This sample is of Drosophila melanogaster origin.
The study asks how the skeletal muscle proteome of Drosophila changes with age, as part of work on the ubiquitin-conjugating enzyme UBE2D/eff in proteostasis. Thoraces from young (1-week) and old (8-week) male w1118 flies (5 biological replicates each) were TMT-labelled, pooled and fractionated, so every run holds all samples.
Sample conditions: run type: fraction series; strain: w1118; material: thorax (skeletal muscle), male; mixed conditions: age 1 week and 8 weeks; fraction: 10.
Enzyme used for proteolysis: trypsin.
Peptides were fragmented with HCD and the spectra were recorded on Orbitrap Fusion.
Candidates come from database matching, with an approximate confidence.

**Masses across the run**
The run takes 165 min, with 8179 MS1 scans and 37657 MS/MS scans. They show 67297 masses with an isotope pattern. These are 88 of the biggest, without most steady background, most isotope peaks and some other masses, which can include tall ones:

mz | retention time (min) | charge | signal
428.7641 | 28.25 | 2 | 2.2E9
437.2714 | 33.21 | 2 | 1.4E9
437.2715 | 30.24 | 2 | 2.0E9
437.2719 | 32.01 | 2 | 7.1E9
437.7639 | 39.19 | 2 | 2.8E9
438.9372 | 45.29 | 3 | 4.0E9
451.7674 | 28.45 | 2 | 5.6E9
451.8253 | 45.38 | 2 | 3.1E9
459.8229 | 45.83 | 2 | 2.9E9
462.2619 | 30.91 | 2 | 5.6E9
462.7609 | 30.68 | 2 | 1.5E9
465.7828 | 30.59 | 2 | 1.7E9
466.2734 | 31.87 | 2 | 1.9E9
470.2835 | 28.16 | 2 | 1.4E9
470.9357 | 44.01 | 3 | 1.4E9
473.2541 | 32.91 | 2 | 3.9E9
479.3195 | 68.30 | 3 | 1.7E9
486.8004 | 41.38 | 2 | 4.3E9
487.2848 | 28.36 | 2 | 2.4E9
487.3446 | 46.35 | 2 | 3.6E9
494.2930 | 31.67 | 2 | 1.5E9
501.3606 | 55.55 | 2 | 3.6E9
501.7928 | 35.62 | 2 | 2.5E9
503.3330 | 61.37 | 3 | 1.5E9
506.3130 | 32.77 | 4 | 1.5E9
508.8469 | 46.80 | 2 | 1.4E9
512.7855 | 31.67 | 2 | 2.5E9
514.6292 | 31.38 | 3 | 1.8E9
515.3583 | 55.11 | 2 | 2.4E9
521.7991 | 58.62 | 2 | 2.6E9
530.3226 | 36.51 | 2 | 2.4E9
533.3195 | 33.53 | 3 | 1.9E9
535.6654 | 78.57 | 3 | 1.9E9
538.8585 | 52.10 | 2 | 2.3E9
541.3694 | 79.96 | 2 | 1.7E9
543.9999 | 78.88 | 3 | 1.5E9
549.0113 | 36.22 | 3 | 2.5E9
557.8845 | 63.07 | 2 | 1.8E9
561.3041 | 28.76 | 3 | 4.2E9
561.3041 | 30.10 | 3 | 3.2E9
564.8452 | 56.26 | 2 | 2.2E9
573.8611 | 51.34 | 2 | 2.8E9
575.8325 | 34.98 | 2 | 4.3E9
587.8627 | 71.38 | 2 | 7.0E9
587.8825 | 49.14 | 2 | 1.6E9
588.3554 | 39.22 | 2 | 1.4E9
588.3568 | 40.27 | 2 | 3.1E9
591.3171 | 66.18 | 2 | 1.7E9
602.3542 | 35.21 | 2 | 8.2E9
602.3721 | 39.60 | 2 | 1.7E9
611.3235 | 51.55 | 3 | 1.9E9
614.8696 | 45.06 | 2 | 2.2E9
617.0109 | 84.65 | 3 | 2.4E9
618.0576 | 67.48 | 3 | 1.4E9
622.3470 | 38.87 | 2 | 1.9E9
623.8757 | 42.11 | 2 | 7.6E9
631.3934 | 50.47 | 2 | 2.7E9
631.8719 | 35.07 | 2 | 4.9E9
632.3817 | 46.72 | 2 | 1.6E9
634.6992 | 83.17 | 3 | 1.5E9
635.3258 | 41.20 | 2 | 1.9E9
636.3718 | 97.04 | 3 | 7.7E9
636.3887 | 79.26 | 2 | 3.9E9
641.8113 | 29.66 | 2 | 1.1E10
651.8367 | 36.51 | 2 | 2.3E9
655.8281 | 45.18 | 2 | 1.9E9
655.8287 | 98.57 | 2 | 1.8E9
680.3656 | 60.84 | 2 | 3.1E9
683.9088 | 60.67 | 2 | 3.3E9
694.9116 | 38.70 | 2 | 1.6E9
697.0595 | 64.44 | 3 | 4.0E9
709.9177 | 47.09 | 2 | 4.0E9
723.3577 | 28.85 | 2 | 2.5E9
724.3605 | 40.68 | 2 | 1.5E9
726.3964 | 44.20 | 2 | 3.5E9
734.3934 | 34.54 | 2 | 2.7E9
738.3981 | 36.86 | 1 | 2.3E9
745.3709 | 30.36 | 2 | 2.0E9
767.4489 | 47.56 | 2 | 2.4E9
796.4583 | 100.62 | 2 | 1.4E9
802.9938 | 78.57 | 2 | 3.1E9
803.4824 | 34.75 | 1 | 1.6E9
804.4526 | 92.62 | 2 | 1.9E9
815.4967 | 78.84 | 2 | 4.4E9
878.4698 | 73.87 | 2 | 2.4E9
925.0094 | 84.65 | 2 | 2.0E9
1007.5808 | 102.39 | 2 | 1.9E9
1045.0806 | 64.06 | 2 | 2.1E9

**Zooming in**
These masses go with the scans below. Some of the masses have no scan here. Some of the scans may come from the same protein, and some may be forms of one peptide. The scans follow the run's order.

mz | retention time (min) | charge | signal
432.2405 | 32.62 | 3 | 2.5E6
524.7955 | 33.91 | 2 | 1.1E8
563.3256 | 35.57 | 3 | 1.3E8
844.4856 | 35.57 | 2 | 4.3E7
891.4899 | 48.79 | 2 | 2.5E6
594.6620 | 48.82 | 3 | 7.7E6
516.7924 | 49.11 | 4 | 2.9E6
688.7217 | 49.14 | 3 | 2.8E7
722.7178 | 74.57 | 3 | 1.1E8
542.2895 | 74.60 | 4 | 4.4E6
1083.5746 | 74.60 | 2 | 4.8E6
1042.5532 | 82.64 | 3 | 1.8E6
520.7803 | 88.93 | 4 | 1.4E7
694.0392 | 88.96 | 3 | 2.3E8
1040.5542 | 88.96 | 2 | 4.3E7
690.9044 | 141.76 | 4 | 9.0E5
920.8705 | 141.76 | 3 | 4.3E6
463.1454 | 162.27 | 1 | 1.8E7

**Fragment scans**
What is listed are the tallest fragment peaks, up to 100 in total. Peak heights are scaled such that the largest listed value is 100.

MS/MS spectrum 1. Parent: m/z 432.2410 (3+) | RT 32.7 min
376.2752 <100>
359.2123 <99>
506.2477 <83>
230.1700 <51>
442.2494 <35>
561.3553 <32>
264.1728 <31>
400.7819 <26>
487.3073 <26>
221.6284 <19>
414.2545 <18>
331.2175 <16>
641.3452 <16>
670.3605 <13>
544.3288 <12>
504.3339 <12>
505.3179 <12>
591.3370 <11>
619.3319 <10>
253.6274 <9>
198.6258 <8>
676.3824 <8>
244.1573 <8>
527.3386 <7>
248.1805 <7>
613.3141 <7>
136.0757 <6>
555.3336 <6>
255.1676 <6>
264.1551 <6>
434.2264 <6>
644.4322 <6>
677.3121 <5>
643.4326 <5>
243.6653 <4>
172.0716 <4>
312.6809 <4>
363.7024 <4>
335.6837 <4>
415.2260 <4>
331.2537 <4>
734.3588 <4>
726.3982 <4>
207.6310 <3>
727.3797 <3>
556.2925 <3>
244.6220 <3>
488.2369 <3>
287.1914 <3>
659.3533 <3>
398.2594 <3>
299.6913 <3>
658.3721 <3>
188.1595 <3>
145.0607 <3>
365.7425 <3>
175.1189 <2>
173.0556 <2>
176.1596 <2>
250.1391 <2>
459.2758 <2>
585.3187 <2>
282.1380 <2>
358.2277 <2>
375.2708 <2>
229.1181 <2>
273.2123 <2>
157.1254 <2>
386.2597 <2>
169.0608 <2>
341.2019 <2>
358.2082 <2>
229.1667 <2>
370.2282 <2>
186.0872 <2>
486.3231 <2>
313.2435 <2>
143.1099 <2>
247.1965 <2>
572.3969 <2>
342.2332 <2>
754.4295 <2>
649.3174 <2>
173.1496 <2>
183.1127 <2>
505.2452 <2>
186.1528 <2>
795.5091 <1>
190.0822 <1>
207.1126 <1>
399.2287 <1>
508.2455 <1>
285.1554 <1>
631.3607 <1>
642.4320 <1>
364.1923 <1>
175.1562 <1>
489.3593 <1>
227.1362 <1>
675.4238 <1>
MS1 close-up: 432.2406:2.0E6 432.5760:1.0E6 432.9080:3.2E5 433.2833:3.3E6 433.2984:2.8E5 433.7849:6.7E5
Best hit: [+229.1629]-GM[+15.9949]EGGLEK[+229.1629] [firm, 99%]
Source protein: Titin (sls, Q9I7U4)
Interpreted peaks: y1 376.2752 | y2 505.3179 | y4 675.4238 | b1 287.1914 | b2 434.2264 | b5 677.3121 | y2-H2O 487.3073 | y2-H2O++ 244.1573 | b2-CH4SO 370.2282 | b4-CH4SO 556.2925 | b5-CH4SO 613.3141 | b6-CH4SO 726.3982 | a5 649.3174 | tag ion 230.1700

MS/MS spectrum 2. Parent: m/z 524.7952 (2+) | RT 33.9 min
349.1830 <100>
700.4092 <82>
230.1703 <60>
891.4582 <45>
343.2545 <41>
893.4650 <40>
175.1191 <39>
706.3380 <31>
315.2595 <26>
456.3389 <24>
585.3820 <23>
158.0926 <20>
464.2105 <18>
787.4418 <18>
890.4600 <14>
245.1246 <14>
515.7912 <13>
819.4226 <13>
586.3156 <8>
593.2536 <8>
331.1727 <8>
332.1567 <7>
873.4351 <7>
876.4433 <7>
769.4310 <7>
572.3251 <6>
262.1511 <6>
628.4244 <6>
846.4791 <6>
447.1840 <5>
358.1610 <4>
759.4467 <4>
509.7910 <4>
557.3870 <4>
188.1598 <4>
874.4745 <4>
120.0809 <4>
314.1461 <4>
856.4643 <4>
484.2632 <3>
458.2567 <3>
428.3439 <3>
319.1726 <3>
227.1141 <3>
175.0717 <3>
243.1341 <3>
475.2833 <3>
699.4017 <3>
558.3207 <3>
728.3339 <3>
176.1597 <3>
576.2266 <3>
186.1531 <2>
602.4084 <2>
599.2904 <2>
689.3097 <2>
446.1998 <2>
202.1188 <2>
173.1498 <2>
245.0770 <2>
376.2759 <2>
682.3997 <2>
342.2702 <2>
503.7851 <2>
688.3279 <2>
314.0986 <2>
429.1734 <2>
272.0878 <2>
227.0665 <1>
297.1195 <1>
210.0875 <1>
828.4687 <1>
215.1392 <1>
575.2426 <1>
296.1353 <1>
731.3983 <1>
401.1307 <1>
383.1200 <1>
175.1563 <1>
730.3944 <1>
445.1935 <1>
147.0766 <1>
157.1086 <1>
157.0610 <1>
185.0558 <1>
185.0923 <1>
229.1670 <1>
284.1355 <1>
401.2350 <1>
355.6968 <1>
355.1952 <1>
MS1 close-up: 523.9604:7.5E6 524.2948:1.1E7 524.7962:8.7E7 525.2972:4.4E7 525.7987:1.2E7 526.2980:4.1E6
Best hit: [+229.1629]-IIEDSSR [firm, 99%]
Source protein: Titin (sls, Q9I7U4)
Interpreted peaks: y1 175.1191 | y2 262.1511 | y3 349.1830 | y4 464.2105 | y5 593.2536 | y6 706.3380 | b1 343.2545 | b2 456.3389 | b3 585.3820 | b4 700.4092 | b5 787.4418 | b6 874.4745 | y1-H2O 157.1086 | y1-NH3 158.0926 | y2-NH3 245.1246 | y3-H2O 331.1727 | y3-NH3 332.1567 | y4-H2O 446.1998 | y4-NH3 447.1840 | y5-H2O 575.2426 | y5-NH3 576.2266 | y6-H2O 688.3279 | y6-NH3 689.3097 | b4-H2O 682.3997 | b5-H2O 769.4310 | b6-H2O 856.4643 | a1 315.2595 | a2 428.3439 | a3 557.3870 | a5 759.4467 | a6 846.4791 | p-H2O++ 515.7912 | int(SS-CO) 147.0766 | int(SS-H2O) 157.0610 | int(SS) 175.0717 | int(IE-CO) 215.1392 | int(ED-H2O) 227.0665 | int(IE) 243.1341 | int(ED) 245.0770 | int(IED) 358.1610 | int(IEDS) 445.1935 | tag ion 230.1703
Another precursor seems to contribute: [+229.1629]-NGGQLFEDAHTR/3 at m/z 525.27, with b2 401.2350 | b3 458.2567 | y4 484.2632 | b4 586.3156 | y5 599.2904 | b5 699.4017 | y6 728.3339

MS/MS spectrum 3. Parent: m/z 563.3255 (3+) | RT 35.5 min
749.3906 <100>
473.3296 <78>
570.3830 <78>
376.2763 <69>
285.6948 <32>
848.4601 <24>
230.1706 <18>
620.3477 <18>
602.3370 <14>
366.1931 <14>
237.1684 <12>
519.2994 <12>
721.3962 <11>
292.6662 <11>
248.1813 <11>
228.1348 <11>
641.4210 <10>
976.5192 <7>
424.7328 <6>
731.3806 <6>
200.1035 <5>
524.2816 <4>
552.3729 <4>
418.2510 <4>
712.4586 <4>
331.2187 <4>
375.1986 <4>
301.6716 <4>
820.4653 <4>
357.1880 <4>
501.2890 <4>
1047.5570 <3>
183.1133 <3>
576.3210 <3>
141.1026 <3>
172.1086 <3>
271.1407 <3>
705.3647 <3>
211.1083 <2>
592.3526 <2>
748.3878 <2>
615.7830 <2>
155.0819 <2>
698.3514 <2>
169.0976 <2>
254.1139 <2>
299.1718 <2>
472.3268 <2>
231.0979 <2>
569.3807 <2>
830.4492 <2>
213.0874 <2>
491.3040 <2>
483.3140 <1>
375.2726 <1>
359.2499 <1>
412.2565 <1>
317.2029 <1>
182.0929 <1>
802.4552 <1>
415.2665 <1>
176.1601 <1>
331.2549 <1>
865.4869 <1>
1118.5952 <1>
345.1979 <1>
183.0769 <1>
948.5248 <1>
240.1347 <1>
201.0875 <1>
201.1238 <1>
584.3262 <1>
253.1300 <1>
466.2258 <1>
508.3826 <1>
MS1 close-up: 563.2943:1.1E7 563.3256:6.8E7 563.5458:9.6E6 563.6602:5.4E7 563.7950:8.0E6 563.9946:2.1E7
Best hit: [+229.1629]-TSTTEVQAAPPK[+229.1629] [firm, 99%]
Source protein: Titin (sls, Q9I7U4)
Interpreted peaks: y1 376.2763 | y2 473.3296 | y2++ 237.1684 | y3 570.3830 | y3++ 285.6948 | y4 641.4210 | y5 712.4586 | b1 331.2187 | b2 418.2510 | b3 519.2994 | b4 620.3477 | b5 749.3906 | b6 848.4601 | b7 976.5192 | b8 1047.5570 | b9 1118.5952 | y1-NH3 359.2499 | y3-H2O 552.3729 | b3-H2O 501.2890 | b4-H2O 602.3370 | b5-H2O 731.3806 | b6-H2O 830.4492 | a3 491.3040 | a4 592.3526 | a5 721.3962 | a6 820.4653 | a7 948.5248 | int(AP-CO) 141.1026 | int(AP) 169.0976 | int(QA-CO) 172.1086 | int(QA) 200.1035 | int(TE-H2O) 213.0874 | int(VQ) 228.1348 | int(TE) 231.0979 | int(AAP) 240.1347 | int(QAA) 271.1407 | int(VQA) 299.1718 | tag ion 230.1706

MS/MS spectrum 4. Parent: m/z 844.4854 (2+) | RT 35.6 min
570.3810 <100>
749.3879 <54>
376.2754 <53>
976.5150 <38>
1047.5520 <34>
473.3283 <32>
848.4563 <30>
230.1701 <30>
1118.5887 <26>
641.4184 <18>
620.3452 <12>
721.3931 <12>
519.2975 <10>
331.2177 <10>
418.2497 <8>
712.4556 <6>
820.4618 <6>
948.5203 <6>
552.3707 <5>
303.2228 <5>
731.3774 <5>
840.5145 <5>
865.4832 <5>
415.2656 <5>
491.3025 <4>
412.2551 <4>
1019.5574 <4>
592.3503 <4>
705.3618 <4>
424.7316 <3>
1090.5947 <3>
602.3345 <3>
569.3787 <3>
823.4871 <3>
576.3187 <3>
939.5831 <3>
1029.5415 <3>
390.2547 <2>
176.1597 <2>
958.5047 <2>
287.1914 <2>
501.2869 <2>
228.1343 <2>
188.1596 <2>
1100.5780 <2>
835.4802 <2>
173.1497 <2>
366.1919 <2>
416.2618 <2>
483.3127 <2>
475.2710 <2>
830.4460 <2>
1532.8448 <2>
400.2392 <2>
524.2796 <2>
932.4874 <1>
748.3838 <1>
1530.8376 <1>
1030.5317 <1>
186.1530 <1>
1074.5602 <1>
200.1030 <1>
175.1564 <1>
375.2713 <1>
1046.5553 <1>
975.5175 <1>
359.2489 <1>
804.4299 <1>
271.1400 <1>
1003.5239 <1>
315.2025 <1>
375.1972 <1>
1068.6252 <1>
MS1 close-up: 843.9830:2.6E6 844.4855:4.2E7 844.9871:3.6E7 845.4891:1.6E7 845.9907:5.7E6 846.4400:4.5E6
The same neutral mass as scan 3, at another charge and at about the same time. Recurring here: that scan's b7, b8, b9, y1, y2, y3, y4 and y5.
Best hit: [+229.1629]-TSTTEVQAAPPK[+229.1629] [firm, 99%]
Source protein: Titin (sls, Q9I7U4)
Interpreted peaks: y1 376.2754 | y2 473.3283 | y3 570.3810 | y4 641.4184 | y5 712.4556 | y6 840.5145 | y7 939.5831 | y8 1068.6252 | b1 331.2177 | b2 418.2497 | b3 519.2975 | b4 620.3452 | b5 749.3879 | b6 848.4563 | b7 976.5150 | b8 1047.5520 | b9 1118.5887 | y1-NH3 359.2489 | y3-H2O 552.3707 | y6-NH3 823.4871 | b2-H2O 400.2392 | b3-H2O 501.2869 | b4-H2O 602.3345 | b5-H2O 731.3774 | b6-H2O 830.4460 | b7-H2O 958.5047 | b8-H2O 1029.5415 | b8-NH3 1030.5317 | b9-H2O 1100.5780 | a1 303.2228 | a2 390.2547 | a3 491.3025 | a4 592.3503 | a5 721.3931 | a6 820.4618 | a7 948.5203 | a8 1019.5574 | a9 1090.5947 | p-H2O++ 835.4802 | int(QA) 200.1030 | int(VQ) 228.1343 | int(QAA) 271.1400 | tag ion 230.1701

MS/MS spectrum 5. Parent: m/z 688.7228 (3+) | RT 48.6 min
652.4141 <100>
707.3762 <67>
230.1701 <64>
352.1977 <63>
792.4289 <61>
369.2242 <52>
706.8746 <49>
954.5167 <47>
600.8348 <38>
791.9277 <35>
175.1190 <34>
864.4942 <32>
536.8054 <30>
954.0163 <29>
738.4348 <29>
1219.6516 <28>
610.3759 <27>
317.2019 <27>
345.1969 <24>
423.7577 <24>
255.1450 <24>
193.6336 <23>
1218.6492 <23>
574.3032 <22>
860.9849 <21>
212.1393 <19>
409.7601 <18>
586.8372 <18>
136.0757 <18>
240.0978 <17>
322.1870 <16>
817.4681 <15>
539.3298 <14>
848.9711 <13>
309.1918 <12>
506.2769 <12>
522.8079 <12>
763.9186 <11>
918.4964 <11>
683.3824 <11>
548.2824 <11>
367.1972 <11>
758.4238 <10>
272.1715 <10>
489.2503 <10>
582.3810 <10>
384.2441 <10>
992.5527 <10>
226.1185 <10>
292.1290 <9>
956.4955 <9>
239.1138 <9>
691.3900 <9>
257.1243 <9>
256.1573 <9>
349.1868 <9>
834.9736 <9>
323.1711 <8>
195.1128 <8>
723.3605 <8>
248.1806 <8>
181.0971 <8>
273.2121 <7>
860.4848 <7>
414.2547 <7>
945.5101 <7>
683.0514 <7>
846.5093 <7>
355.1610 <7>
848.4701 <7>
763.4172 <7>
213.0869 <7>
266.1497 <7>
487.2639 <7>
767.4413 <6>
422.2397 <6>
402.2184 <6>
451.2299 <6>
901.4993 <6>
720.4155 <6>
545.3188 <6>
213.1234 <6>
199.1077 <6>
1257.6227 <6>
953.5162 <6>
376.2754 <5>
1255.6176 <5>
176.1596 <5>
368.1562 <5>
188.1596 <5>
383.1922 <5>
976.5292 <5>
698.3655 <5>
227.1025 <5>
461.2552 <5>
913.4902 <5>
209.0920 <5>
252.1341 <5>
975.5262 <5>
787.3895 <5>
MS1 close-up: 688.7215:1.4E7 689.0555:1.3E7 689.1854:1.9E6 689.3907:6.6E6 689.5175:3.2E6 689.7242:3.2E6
Best hit: [+229.1629]-DGSK[+229.1629]PEQPDLGIPPR [firm, 99%]
Source protein: Titin (sls, Q9I7U4)
Interpreted peaks: y1 175.1190 | y2 272.1715 | y3 369.2242 | y5 539.3298 | y6 652.4141 | y7 767.4413 | y8 864.4942 | y9 992.5527 | y11 1218.6492 | y14++ 860.4848 | b1 345.1969 | b2 402.2184 | b3 489.2503 | b4 846.5093 | b4++ 423.7577 | b6++ 536.8054 | b7++ 600.8348 | b9++ 706.8746 | b10++ 763.4172 | b11++ 791.9277 | b12++ 848.4701 | y2-NH3 255.1450 | y3-NH3 352.1977 | y9-NH3 975.5262 | b9-NH3++ 698.3655 | a1 317.2019 | a3 461.2552 | p-NH3+++ 683.0514 | int(PP) 195.1128 | int(PE-CO) 199.1077 | int(PE-H2O) 209.0920 | int(PD) 213.0869 | int(QP) 226.1185 | int(PE) 227.1025 | int(PEQ) 355.1610 | int(PDLG) 383.1922 | tag ion 230.1701 | p-NH3+++ isotope 683.3824 | b9++ isotope 707.3762 | b10++ isotope 763.9186 | b11++ isotope 792.4289 | b12++ isotope 848.9711 | y9-NH3 isotope 976.5292 | y11 isotope 1219.6516
Another precursor seems to contribute: [+229.1629]-AASDIAM[+15.9949]NDLPPTHPIR/3 at m/z 688.70, with b4 574.3032 | y6 720.4155 | b6 758.4238 | y7 817.4681

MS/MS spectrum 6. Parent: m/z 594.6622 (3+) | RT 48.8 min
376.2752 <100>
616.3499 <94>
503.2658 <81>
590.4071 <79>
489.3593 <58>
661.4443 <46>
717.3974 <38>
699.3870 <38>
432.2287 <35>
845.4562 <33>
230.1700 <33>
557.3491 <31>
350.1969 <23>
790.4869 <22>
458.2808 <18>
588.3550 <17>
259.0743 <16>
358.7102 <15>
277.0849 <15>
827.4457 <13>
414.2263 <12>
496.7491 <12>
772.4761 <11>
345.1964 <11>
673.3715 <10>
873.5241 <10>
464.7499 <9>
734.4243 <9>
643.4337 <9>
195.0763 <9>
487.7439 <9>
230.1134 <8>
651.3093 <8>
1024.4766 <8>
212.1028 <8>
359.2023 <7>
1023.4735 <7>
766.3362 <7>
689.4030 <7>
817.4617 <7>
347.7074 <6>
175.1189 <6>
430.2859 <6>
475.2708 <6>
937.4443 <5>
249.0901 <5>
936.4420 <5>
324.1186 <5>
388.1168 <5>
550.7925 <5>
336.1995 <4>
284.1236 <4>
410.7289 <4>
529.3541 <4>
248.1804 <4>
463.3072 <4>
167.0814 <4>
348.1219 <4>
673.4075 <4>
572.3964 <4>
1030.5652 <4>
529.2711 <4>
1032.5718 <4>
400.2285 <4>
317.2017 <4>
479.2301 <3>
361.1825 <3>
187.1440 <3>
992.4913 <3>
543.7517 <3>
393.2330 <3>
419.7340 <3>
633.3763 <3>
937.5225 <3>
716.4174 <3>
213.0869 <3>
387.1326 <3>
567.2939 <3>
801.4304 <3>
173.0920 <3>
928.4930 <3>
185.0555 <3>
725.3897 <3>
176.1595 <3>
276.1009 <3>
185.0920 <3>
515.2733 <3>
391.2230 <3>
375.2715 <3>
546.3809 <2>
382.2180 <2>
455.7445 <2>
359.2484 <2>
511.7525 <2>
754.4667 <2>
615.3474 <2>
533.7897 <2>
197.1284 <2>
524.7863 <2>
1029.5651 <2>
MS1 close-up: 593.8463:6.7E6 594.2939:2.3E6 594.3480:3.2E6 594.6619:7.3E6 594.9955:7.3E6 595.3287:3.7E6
Best hit: [+229.1629]-SDALTQM[+15.9949]EATIK[+229.1629] [firm, 99%]
Source protein: Titin (sls, Q9I7U4)
Interpreted peaks: y1 376.2752 | y2 489.3593 | y3 590.4071 | y4 661.4443 | y5 790.4869 | y6 937.5225 | b1 317.2017 | b2 432.2287 | b3 503.2658 | b4 616.3499 | b5 717.3974 | b6 845.4562 | b7 992.4913 | y1-NH3 359.2484 | y3-H2O 572.3964 | y4-H2O 643.4337 | y5-H2O 772.4761 | y6-CH4SO 873.5241 | b5-H2O 699.3870 | b6-H2O 827.4457 | b7-CH4SO 928.4930 | a3 475.2708 | a4 588.3550 | a5 689.4030 | a6 817.4617 | int(AT) 173.0920 | int(TQ-H2O) 212.1028 | int(TQ) 230.1134 | int(M[+15.9949]E-CO) 249.0901 | int(M[+15.9949]E-H2O) 259.0743 | int(QM[+15.9949]) 276.1009 | int(M[+15.9949]E) 277.0849 | int(M[+15.9949]EA) 348.1219 | tag ion 230.1700

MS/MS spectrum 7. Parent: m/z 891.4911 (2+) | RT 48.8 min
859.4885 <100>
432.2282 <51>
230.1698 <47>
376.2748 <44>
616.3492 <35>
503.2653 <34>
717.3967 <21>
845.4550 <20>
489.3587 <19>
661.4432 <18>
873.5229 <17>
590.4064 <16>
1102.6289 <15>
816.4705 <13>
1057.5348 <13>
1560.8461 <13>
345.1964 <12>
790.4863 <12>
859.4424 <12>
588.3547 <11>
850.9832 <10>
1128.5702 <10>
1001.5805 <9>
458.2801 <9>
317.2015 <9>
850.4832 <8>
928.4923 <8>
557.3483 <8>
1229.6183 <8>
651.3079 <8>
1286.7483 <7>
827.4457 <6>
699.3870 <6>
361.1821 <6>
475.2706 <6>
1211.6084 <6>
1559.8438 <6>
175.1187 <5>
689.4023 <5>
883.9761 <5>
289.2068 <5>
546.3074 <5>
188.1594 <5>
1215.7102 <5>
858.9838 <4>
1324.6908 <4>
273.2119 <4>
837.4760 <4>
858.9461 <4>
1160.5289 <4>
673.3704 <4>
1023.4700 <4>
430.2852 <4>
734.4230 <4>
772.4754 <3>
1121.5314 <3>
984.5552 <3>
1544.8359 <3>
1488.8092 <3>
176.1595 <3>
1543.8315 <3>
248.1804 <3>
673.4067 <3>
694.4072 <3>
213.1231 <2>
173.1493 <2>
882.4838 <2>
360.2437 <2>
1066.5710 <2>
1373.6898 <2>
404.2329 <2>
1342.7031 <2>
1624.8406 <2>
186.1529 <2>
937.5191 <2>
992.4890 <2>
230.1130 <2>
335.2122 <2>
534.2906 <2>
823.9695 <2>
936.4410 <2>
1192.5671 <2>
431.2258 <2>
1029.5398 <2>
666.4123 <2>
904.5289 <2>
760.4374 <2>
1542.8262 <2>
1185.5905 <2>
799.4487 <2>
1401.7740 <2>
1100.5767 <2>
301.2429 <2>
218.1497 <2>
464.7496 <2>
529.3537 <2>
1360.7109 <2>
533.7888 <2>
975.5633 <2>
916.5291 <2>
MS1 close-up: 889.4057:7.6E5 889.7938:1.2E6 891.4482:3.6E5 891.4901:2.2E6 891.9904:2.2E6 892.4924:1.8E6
Same neutral mass as scan 6, at another charge and at about the same time. The peaks in common include scan 6's b6, b7, y1, y2, y3, y4, y5 and y6.
Best hit: [+229.1629]-SDALTQM[+15.9949]EATIK[+229.1629] [firm, 99%]
Source protein: Titin (sls, Q9I7U4)
Interpreted peaks: y1 376.2748 | y2 489.3587 | y3 590.4064 | y4 661.4432 | y5 790.4863 | y6 937.5191 | b1 317.2015 | b2 432.2282 | b3 503.2653 | b4 616.3492 | b5 717.3967 | b6 845.4550 | b7 992.4890 | b8 1121.5314 | b9 1192.5671 | y5-H2O 772.4754 | y6-CH4SO 873.5229 | y7-CH4SO 1001.5805 | y8-CH4SO 1102.6289 | y9-CH4SO 1215.7102 | y10-CH4SO 1286.7483 | y11-CH4SO 1401.7740 | b5-H2O 699.3870 | b6-H2O 827.4457 | b7-CH4SO 928.4923 | b8-CH4SO 1057.5348 | b9-CH4SO 1128.5702 | b10-CH4SO 1229.6183 | b11-CH4SO 1342.7031 | a1 289.2068 | a2 404.2329 | a3 475.2706 | a4 588.3547 | a5 689.4023 | p-CH4SO++ 859.4885 | p-H2O++ 882.4838 | tag ion 230.1698

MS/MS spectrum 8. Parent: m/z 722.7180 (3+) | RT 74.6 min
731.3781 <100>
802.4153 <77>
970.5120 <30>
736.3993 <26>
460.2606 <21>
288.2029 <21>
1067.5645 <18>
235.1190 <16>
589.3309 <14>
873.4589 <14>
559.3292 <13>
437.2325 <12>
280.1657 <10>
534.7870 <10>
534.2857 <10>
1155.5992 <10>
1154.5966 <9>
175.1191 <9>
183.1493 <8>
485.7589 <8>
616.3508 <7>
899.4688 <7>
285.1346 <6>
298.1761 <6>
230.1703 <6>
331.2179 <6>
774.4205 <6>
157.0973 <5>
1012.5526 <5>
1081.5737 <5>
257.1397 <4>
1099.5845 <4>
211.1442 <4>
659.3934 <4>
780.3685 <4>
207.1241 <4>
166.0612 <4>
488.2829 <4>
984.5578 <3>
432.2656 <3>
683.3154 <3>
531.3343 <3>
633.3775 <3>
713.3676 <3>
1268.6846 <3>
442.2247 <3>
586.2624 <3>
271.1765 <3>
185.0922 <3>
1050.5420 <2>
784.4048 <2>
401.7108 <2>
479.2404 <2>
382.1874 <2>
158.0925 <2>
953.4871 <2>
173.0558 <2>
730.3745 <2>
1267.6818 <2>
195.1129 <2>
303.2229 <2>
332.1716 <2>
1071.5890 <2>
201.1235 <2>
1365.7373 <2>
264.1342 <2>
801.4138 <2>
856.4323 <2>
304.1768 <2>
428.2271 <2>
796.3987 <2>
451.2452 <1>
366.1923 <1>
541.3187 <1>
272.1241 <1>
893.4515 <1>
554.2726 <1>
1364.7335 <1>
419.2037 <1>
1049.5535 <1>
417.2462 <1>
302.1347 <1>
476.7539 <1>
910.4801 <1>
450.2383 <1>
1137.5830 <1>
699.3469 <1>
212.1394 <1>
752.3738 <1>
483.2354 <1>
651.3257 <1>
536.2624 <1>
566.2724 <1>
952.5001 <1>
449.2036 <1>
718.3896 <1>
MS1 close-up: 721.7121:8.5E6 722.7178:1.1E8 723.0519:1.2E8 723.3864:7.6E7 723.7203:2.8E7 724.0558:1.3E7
Best hit: [+229.1629]-TEVGDAPISPPHFTAELR [firm, 99%]
Source protein: Titin (sls, Q9I7U4)
Interpreted peaks: y1 175.1191 | y2 288.2029 | y3 417.2462 | y4 488.2829 | y5 589.3309 | y6 736.3993 | y7 873.4589 | y7++ 437.2325 | y8 970.5120 | y8++ 485.7589 | y9 1067.5645 | y9++ 534.2857 | y10 1154.5966 | y11 1267.6818 | y12 1364.7335 | y13++ 718.3896 | b1 331.2179 | b2 460.2606 | b3 559.3292 | b4 616.3508 | b5 731.3781 | b6 802.4153 | b7 899.4688 | b8 1012.5526 | b9 1099.5845 | y1-NH3 158.0925 | y2-NH3 271.1765 | y7-NH3 856.4323 | y7-H2O++ 428.2271 | y8-H2O 952.5001 | y8-NH3 953.4871 | y8-H2O++ 476.7539 | y9-H2O 1049.5535 | y9-NH3 1050.5420 | b3-H2O 541.3187 | b5-H2O 713.3676 | b6-H2O 784.4048 | b9-H2O 1081.5737 | a1 303.2229 | a2 432.2656 | a3 531.3343 | a6 774.4205 | a8 984.5578 | a9 1071.5890 | int(VG) 157.0973 | int(GD) 173.0558 | int(PI-CO) 183.1493 | int(SP) 185.0922 | int(PP) 195.1129 | int(IS) 201.1235 | int(PH-CO) 207.1241 | int(PI) 211.1442 | int(PH) 235.1190 | int(HF-CO) 257.1397 | int(VGD) 272.1241 | int(PIS-H2O) 280.1657 | int(HF) 285.1346 | int(PIS) 298.1761 | int(TAE) 302.1347 | int(PPH) 332.1716 | int(PHF) 382.1874 | int(SPPH) 419.2037 | int(FTAE) 449.2036 | int(PPHF) 479.2404 | int(PHFT) 483.2354 | int(PHFTA) 554.2726 | int(PPHFTA) 651.3257 | int(PHFTAE) 683.3154 | tag ion 230.1703 | y9++ isotope 534.7870 | y10 isotope 1155.5992 | y11 isotope 1268.6846 | y12 isotope 1365.7373

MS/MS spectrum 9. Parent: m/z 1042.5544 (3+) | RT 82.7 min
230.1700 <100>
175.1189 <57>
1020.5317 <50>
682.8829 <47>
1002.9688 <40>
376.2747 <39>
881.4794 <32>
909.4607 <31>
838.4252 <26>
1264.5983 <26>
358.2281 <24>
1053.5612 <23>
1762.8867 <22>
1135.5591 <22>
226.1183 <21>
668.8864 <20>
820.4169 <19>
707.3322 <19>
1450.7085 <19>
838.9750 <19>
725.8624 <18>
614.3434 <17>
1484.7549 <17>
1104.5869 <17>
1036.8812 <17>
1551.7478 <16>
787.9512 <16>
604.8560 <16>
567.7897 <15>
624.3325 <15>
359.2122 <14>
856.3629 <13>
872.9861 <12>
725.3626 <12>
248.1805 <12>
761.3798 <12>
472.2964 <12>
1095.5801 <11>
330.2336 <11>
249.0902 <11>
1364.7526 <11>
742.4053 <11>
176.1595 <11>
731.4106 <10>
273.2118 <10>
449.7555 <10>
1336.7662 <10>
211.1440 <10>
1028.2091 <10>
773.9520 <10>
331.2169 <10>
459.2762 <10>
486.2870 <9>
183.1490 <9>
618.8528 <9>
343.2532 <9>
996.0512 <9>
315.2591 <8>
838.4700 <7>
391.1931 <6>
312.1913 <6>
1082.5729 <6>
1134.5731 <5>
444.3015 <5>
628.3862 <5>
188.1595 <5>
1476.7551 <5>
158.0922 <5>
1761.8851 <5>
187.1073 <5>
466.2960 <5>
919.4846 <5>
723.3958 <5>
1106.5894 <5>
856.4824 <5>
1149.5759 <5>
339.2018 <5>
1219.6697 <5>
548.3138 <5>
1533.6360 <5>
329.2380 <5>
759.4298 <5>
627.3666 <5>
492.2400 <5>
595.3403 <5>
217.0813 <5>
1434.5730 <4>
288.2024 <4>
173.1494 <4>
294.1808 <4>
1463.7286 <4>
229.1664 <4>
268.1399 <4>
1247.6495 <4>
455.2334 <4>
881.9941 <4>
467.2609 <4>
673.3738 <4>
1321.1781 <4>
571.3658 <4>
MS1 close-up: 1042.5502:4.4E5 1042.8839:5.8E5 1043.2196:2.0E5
Best hit: [+229.1629]-QQQQRPQLQPLTSVEDTVISQTSER [firm, 99%]
Source protein: Titin (sls, Q9I7U4)
Interpreted peaks: y1 175.1189 | y3 391.1931 | y4 492.2400 | y6 707.3322 | y7 820.4169 | y8 919.4846 | y9 1020.5317 | y10 1135.5591 | y11 1264.5983 | y13 1450.7085 | y14 1551.7478 | y16 1761.8851 | b1 358.2281 | b2 486.2870 | b3 614.3434 | b4 742.4053 | b5++ 449.7555 | b8++ 618.8528 | b9 1364.7526 | b9++ 682.8829 | b10++ 731.4106 | b11++ 787.9512 | b12++ 838.4700 | b13++ 881.9941 | b15++ 996.0512 | b16++ 1053.5612 | y1-NH3 158.0922 | y22-H2O++ 1247.6495 | b5-NH3 881.4794 | b7-NH3 1106.5894 | b8-NH3 1219.6697 | b13-H2O++ 872.9861 | b17-NH3++ 1095.5801 | a1 330.2336 | a9 1336.7662 | p-NH3+++ 1036.8812 | int(PL-CO) 183.1490 | int(SV) 187.1073 | int(PL) 211.1440 | int(DT) 217.0813 | int(PQ) 226.1183 | int(PLT-H2O) 294.1808 | int(PLT) 312.1913 | int(PQL) 339.2018 | int(PQLQ) 467.2609 | tag ion 230.1700

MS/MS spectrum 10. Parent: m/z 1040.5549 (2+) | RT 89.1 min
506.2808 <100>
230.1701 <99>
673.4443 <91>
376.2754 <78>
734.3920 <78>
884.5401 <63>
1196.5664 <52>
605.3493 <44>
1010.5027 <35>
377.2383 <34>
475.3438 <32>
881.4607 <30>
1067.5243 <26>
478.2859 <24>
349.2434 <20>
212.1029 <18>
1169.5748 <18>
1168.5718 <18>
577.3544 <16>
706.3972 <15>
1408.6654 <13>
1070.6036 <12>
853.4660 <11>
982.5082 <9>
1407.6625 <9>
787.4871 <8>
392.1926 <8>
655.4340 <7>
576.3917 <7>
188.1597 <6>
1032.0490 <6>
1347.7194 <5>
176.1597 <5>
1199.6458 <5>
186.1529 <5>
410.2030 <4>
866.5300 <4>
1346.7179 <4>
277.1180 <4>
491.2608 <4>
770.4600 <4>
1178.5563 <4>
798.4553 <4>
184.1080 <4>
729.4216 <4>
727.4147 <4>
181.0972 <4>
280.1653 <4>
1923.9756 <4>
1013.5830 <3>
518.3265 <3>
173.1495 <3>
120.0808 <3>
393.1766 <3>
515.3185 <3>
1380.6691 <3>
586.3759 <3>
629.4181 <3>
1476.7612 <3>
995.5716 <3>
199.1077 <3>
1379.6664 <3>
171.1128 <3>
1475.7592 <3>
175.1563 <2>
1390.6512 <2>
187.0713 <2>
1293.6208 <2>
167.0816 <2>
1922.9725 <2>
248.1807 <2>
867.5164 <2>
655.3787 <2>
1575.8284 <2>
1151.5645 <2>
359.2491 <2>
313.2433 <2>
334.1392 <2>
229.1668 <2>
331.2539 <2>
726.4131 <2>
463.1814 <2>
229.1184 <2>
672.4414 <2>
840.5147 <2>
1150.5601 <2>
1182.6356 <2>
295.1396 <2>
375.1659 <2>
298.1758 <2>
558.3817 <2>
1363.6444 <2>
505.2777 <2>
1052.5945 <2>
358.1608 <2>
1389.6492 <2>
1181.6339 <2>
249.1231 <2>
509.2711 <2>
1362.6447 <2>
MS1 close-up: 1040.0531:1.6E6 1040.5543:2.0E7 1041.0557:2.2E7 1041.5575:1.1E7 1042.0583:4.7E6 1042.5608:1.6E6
Best hit: [+229.1629]-FEVEFEGEPNPTVK[+229.1629] [firm, 99%]
Source protein: Titin (sls, Q9I7U4)
Interpreted peaks: y1 376.2754 | y2 475.3438 | y3 576.3917 | y4 673.4443 | y5 787.4871 | y6 884.5401 | y7 1013.5830 | y8 1070.6036 | y9 1199.6458 | y10 1346.7179 | y11 1475.7592 | b1 377.2383 | b2 506.2808 | b3 605.3493 | b4 734.3920 | b5 881.4607 | b6 1010.5027 | b7 1067.5243 | b8 1196.5664 | b9 1293.6208 | b10 1407.6625 | y1-NH3 359.2491 | y3-H2O 558.3817 | y4-H2O 655.4340 | y5-NH3 770.4600 | y6-H2O 866.5300 | y6-NH3 867.5164 | y7-H2O 995.5716 | y8-H2O 1052.5945 | y9-H2O 1181.6339 | b8-H2O 1178.5563 | b10-H2O 1389.6492 | a1 349.2434 | a2 478.2859 | a3 577.3544 | a4 706.3972 | a5 853.4660 | a6 982.5082 | a8 1168.5718 | a10 1379.6664 | p-NH3++ 1032.0490 | int(PT-CO) 171.1128 | int(PT-H2O) 181.0972 | int(PN-CO) 184.1080 | int(EG) 187.0713 | int(PT) 199.1077 | int(PN) 212.1029 | int(EV) 229.1184 | int(EF-CO) 249.1231 | int(EF) 277.1180 | int(PTV-H2O) 280.1653 | int(PTV) 298.1758 | int(FEG) 334.1392 | int(EVE) 358.1608 | int(PNPT) 410.2030 | int(EFEG) 463.1814 | int(PNPTV) 509.2711 | immonium F 120.0808 | tag ion 230.1701 | a8 isotope 1169.5748 | y9-H2O isotope 1182.6356 | y10 isotope 1347.7194 | a10 isotope 1380.6691 | b10-H2O isotope 1390.6512 | b10 isotope 1408.6654 | y11 isotope 1476.7612

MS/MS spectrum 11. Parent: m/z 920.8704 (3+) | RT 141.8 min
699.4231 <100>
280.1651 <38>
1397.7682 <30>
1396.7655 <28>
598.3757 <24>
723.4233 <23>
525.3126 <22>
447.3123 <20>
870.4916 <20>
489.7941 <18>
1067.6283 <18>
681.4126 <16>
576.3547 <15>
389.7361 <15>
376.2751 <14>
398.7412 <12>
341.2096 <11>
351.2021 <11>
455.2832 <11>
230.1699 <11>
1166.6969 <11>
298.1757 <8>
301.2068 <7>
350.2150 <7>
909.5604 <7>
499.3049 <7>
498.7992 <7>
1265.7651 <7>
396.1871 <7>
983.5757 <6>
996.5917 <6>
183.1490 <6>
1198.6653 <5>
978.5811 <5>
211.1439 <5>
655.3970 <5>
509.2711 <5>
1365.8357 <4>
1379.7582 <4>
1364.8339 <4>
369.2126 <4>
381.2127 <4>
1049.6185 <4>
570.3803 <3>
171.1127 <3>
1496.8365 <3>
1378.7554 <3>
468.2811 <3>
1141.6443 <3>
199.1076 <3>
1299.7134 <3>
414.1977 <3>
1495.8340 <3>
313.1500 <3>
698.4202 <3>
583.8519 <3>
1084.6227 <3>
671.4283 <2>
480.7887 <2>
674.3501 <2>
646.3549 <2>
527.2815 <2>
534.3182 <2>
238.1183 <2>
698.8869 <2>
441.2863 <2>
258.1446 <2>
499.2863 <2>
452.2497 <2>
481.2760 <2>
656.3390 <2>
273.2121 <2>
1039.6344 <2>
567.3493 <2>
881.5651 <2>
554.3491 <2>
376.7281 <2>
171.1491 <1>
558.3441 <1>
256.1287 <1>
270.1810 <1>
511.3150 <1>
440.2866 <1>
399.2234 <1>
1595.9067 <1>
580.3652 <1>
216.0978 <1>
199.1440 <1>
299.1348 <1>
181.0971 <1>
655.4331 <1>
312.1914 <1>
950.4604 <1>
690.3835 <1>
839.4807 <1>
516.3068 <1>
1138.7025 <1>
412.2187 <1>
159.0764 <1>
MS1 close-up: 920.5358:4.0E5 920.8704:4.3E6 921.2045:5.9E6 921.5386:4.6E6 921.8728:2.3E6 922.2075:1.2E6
Best hit: [+229.1629]-APTVTPLSAVVVPTGGTLFFEAK[+229.1629] [firm, 99%]
Source protein: Titin (sls, Q9I7U4)
Interpreted peaks: y1 376.2751 | y2 447.3123 | y3 576.3547 | y4 723.4233 | y5 870.4916 | y6 983.5757 | y7 1084.6227 | y8 1141.6443 | y9 1198.6653 | y10 1299.7134 | y11 1396.7655 | y11++ 698.8869 | y12 1495.8340 | b1 301.2068 | b3 499.3049 | b4 598.3757 | b5 699.4231 | b7 909.5604 | b8 996.5917 | b9 1067.6283 | b10 1166.6969 | b11 1265.7651 | b12 1364.8339 | y3-H2O 558.3441 | y3-NH3++ 280.1651 | y11-H2O 1378.7554 | b4-H2O 580.3652 | b5-H2O 681.4126 | b8-H2O 978.5811 | b9-H2O 1049.6185 | a1 273.2121 | a4 570.3803 | a5 671.4283 | a7 881.5651 | a9 1039.6344 | a10 1138.7025 | int(SA) 159.0764 | int(AV) 171.1127 | int(VV-CO) 171.1491 | int(PT-H2O) 181.0971 | int(PL-CO) 183.1490 | int(PT) 199.1076 | int(VV) 199.1440 | int(PL) 211.1439 | int(TGG) 216.0978 | int(PTG-H2O) 238.1183 | int(PTG) 256.1287 | int(SAV) 258.1446 | int(AVV) 270.1810 | int(PTV) 298.1757 | int(TPL) 312.1914 | int(PTGG) 313.1500 | int(PLSA) 369.2126 | int(PTVT) 399.2234 | int(PTGGT) 414.1977 | int(PLSAV) 468.2811 | int(PTGGTL) 527.2815 | int(PLSAVV) 567.3493 | tag ion 230.1699 | b12 isotope 1365.8357 | y11-H2O isotope 1379.7582 | y11 isotope 1397.7682 | y12 isotope 1496.8365

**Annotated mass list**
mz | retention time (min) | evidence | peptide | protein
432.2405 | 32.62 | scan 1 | [+229.1629]-GM[+15.9949]EGGLEK[+229.1629] | sls
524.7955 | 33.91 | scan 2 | [+229.1629]-IIEDSSR | sls
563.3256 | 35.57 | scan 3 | [+229.1629]-TSTTEVQAAPPK[+229.1629] | sls
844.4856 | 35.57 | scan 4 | [+229.1629]-TSTTEVQAAPPK[+229.1629] | sls
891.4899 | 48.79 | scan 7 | [+229.1629]-SDALTQM[+15.9949]EATIK[+229.1629] | sls
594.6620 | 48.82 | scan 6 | [+229.1629]-SDALTQM[+15.9949]EATIK[+229.1629] | sls
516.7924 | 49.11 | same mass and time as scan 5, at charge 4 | [+229.1629]-DGSK[+229.1629]PEQPDLGIPPR | sls
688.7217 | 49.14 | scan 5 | [+229.1629]-DGSK[+229.1629]PEQPDLGIPPR | sls
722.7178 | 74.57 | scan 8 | [+229.1629]-TEVGDAPISPPHFTAELR | sls
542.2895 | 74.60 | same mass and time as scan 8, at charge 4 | [+229.1629]-TEVGDAPISPPHFTAELR | sls
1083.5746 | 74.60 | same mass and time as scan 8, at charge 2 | [+229.1629]-TEVGDAPISPPHFTAELR | sls
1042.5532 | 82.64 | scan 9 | [+229.1629]-QQQQRPQLQPLTSVEDTVISQTSER | sls
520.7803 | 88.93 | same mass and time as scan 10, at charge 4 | [+229.1629]-FEVEFEGEPNPTVK[+229.1629] | sls
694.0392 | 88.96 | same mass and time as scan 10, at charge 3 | [+229.1629]-FEVEFEGEPNPTVK[+229.1629] | sls
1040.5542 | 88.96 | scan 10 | [+229.1629]-FEVEFEGEPNPTVK[+229.1629] | sls
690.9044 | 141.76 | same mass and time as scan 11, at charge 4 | [+229.1629]-APTVTPLSAVVVPTGGTLFFEAK[+229.1629] | sls
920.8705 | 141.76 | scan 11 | [+229.1629]-APTVTPLSAVVVPTGGTLFFEAK[+229.1629] | sls
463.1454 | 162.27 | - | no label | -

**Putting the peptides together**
- Scans 1, 2, 3, 4, 5, 6, 7, 8, 9, 10 and 11: 9 peptides of Titin (sls, Q9I7U4). These scans cover residues 2212-2229, 2398-2404, 3016-3030, 3370-3377, 3921-3932, 4317-4328, 4413-4426, 5170-5194 and 6740-6762 of its 18141 residues.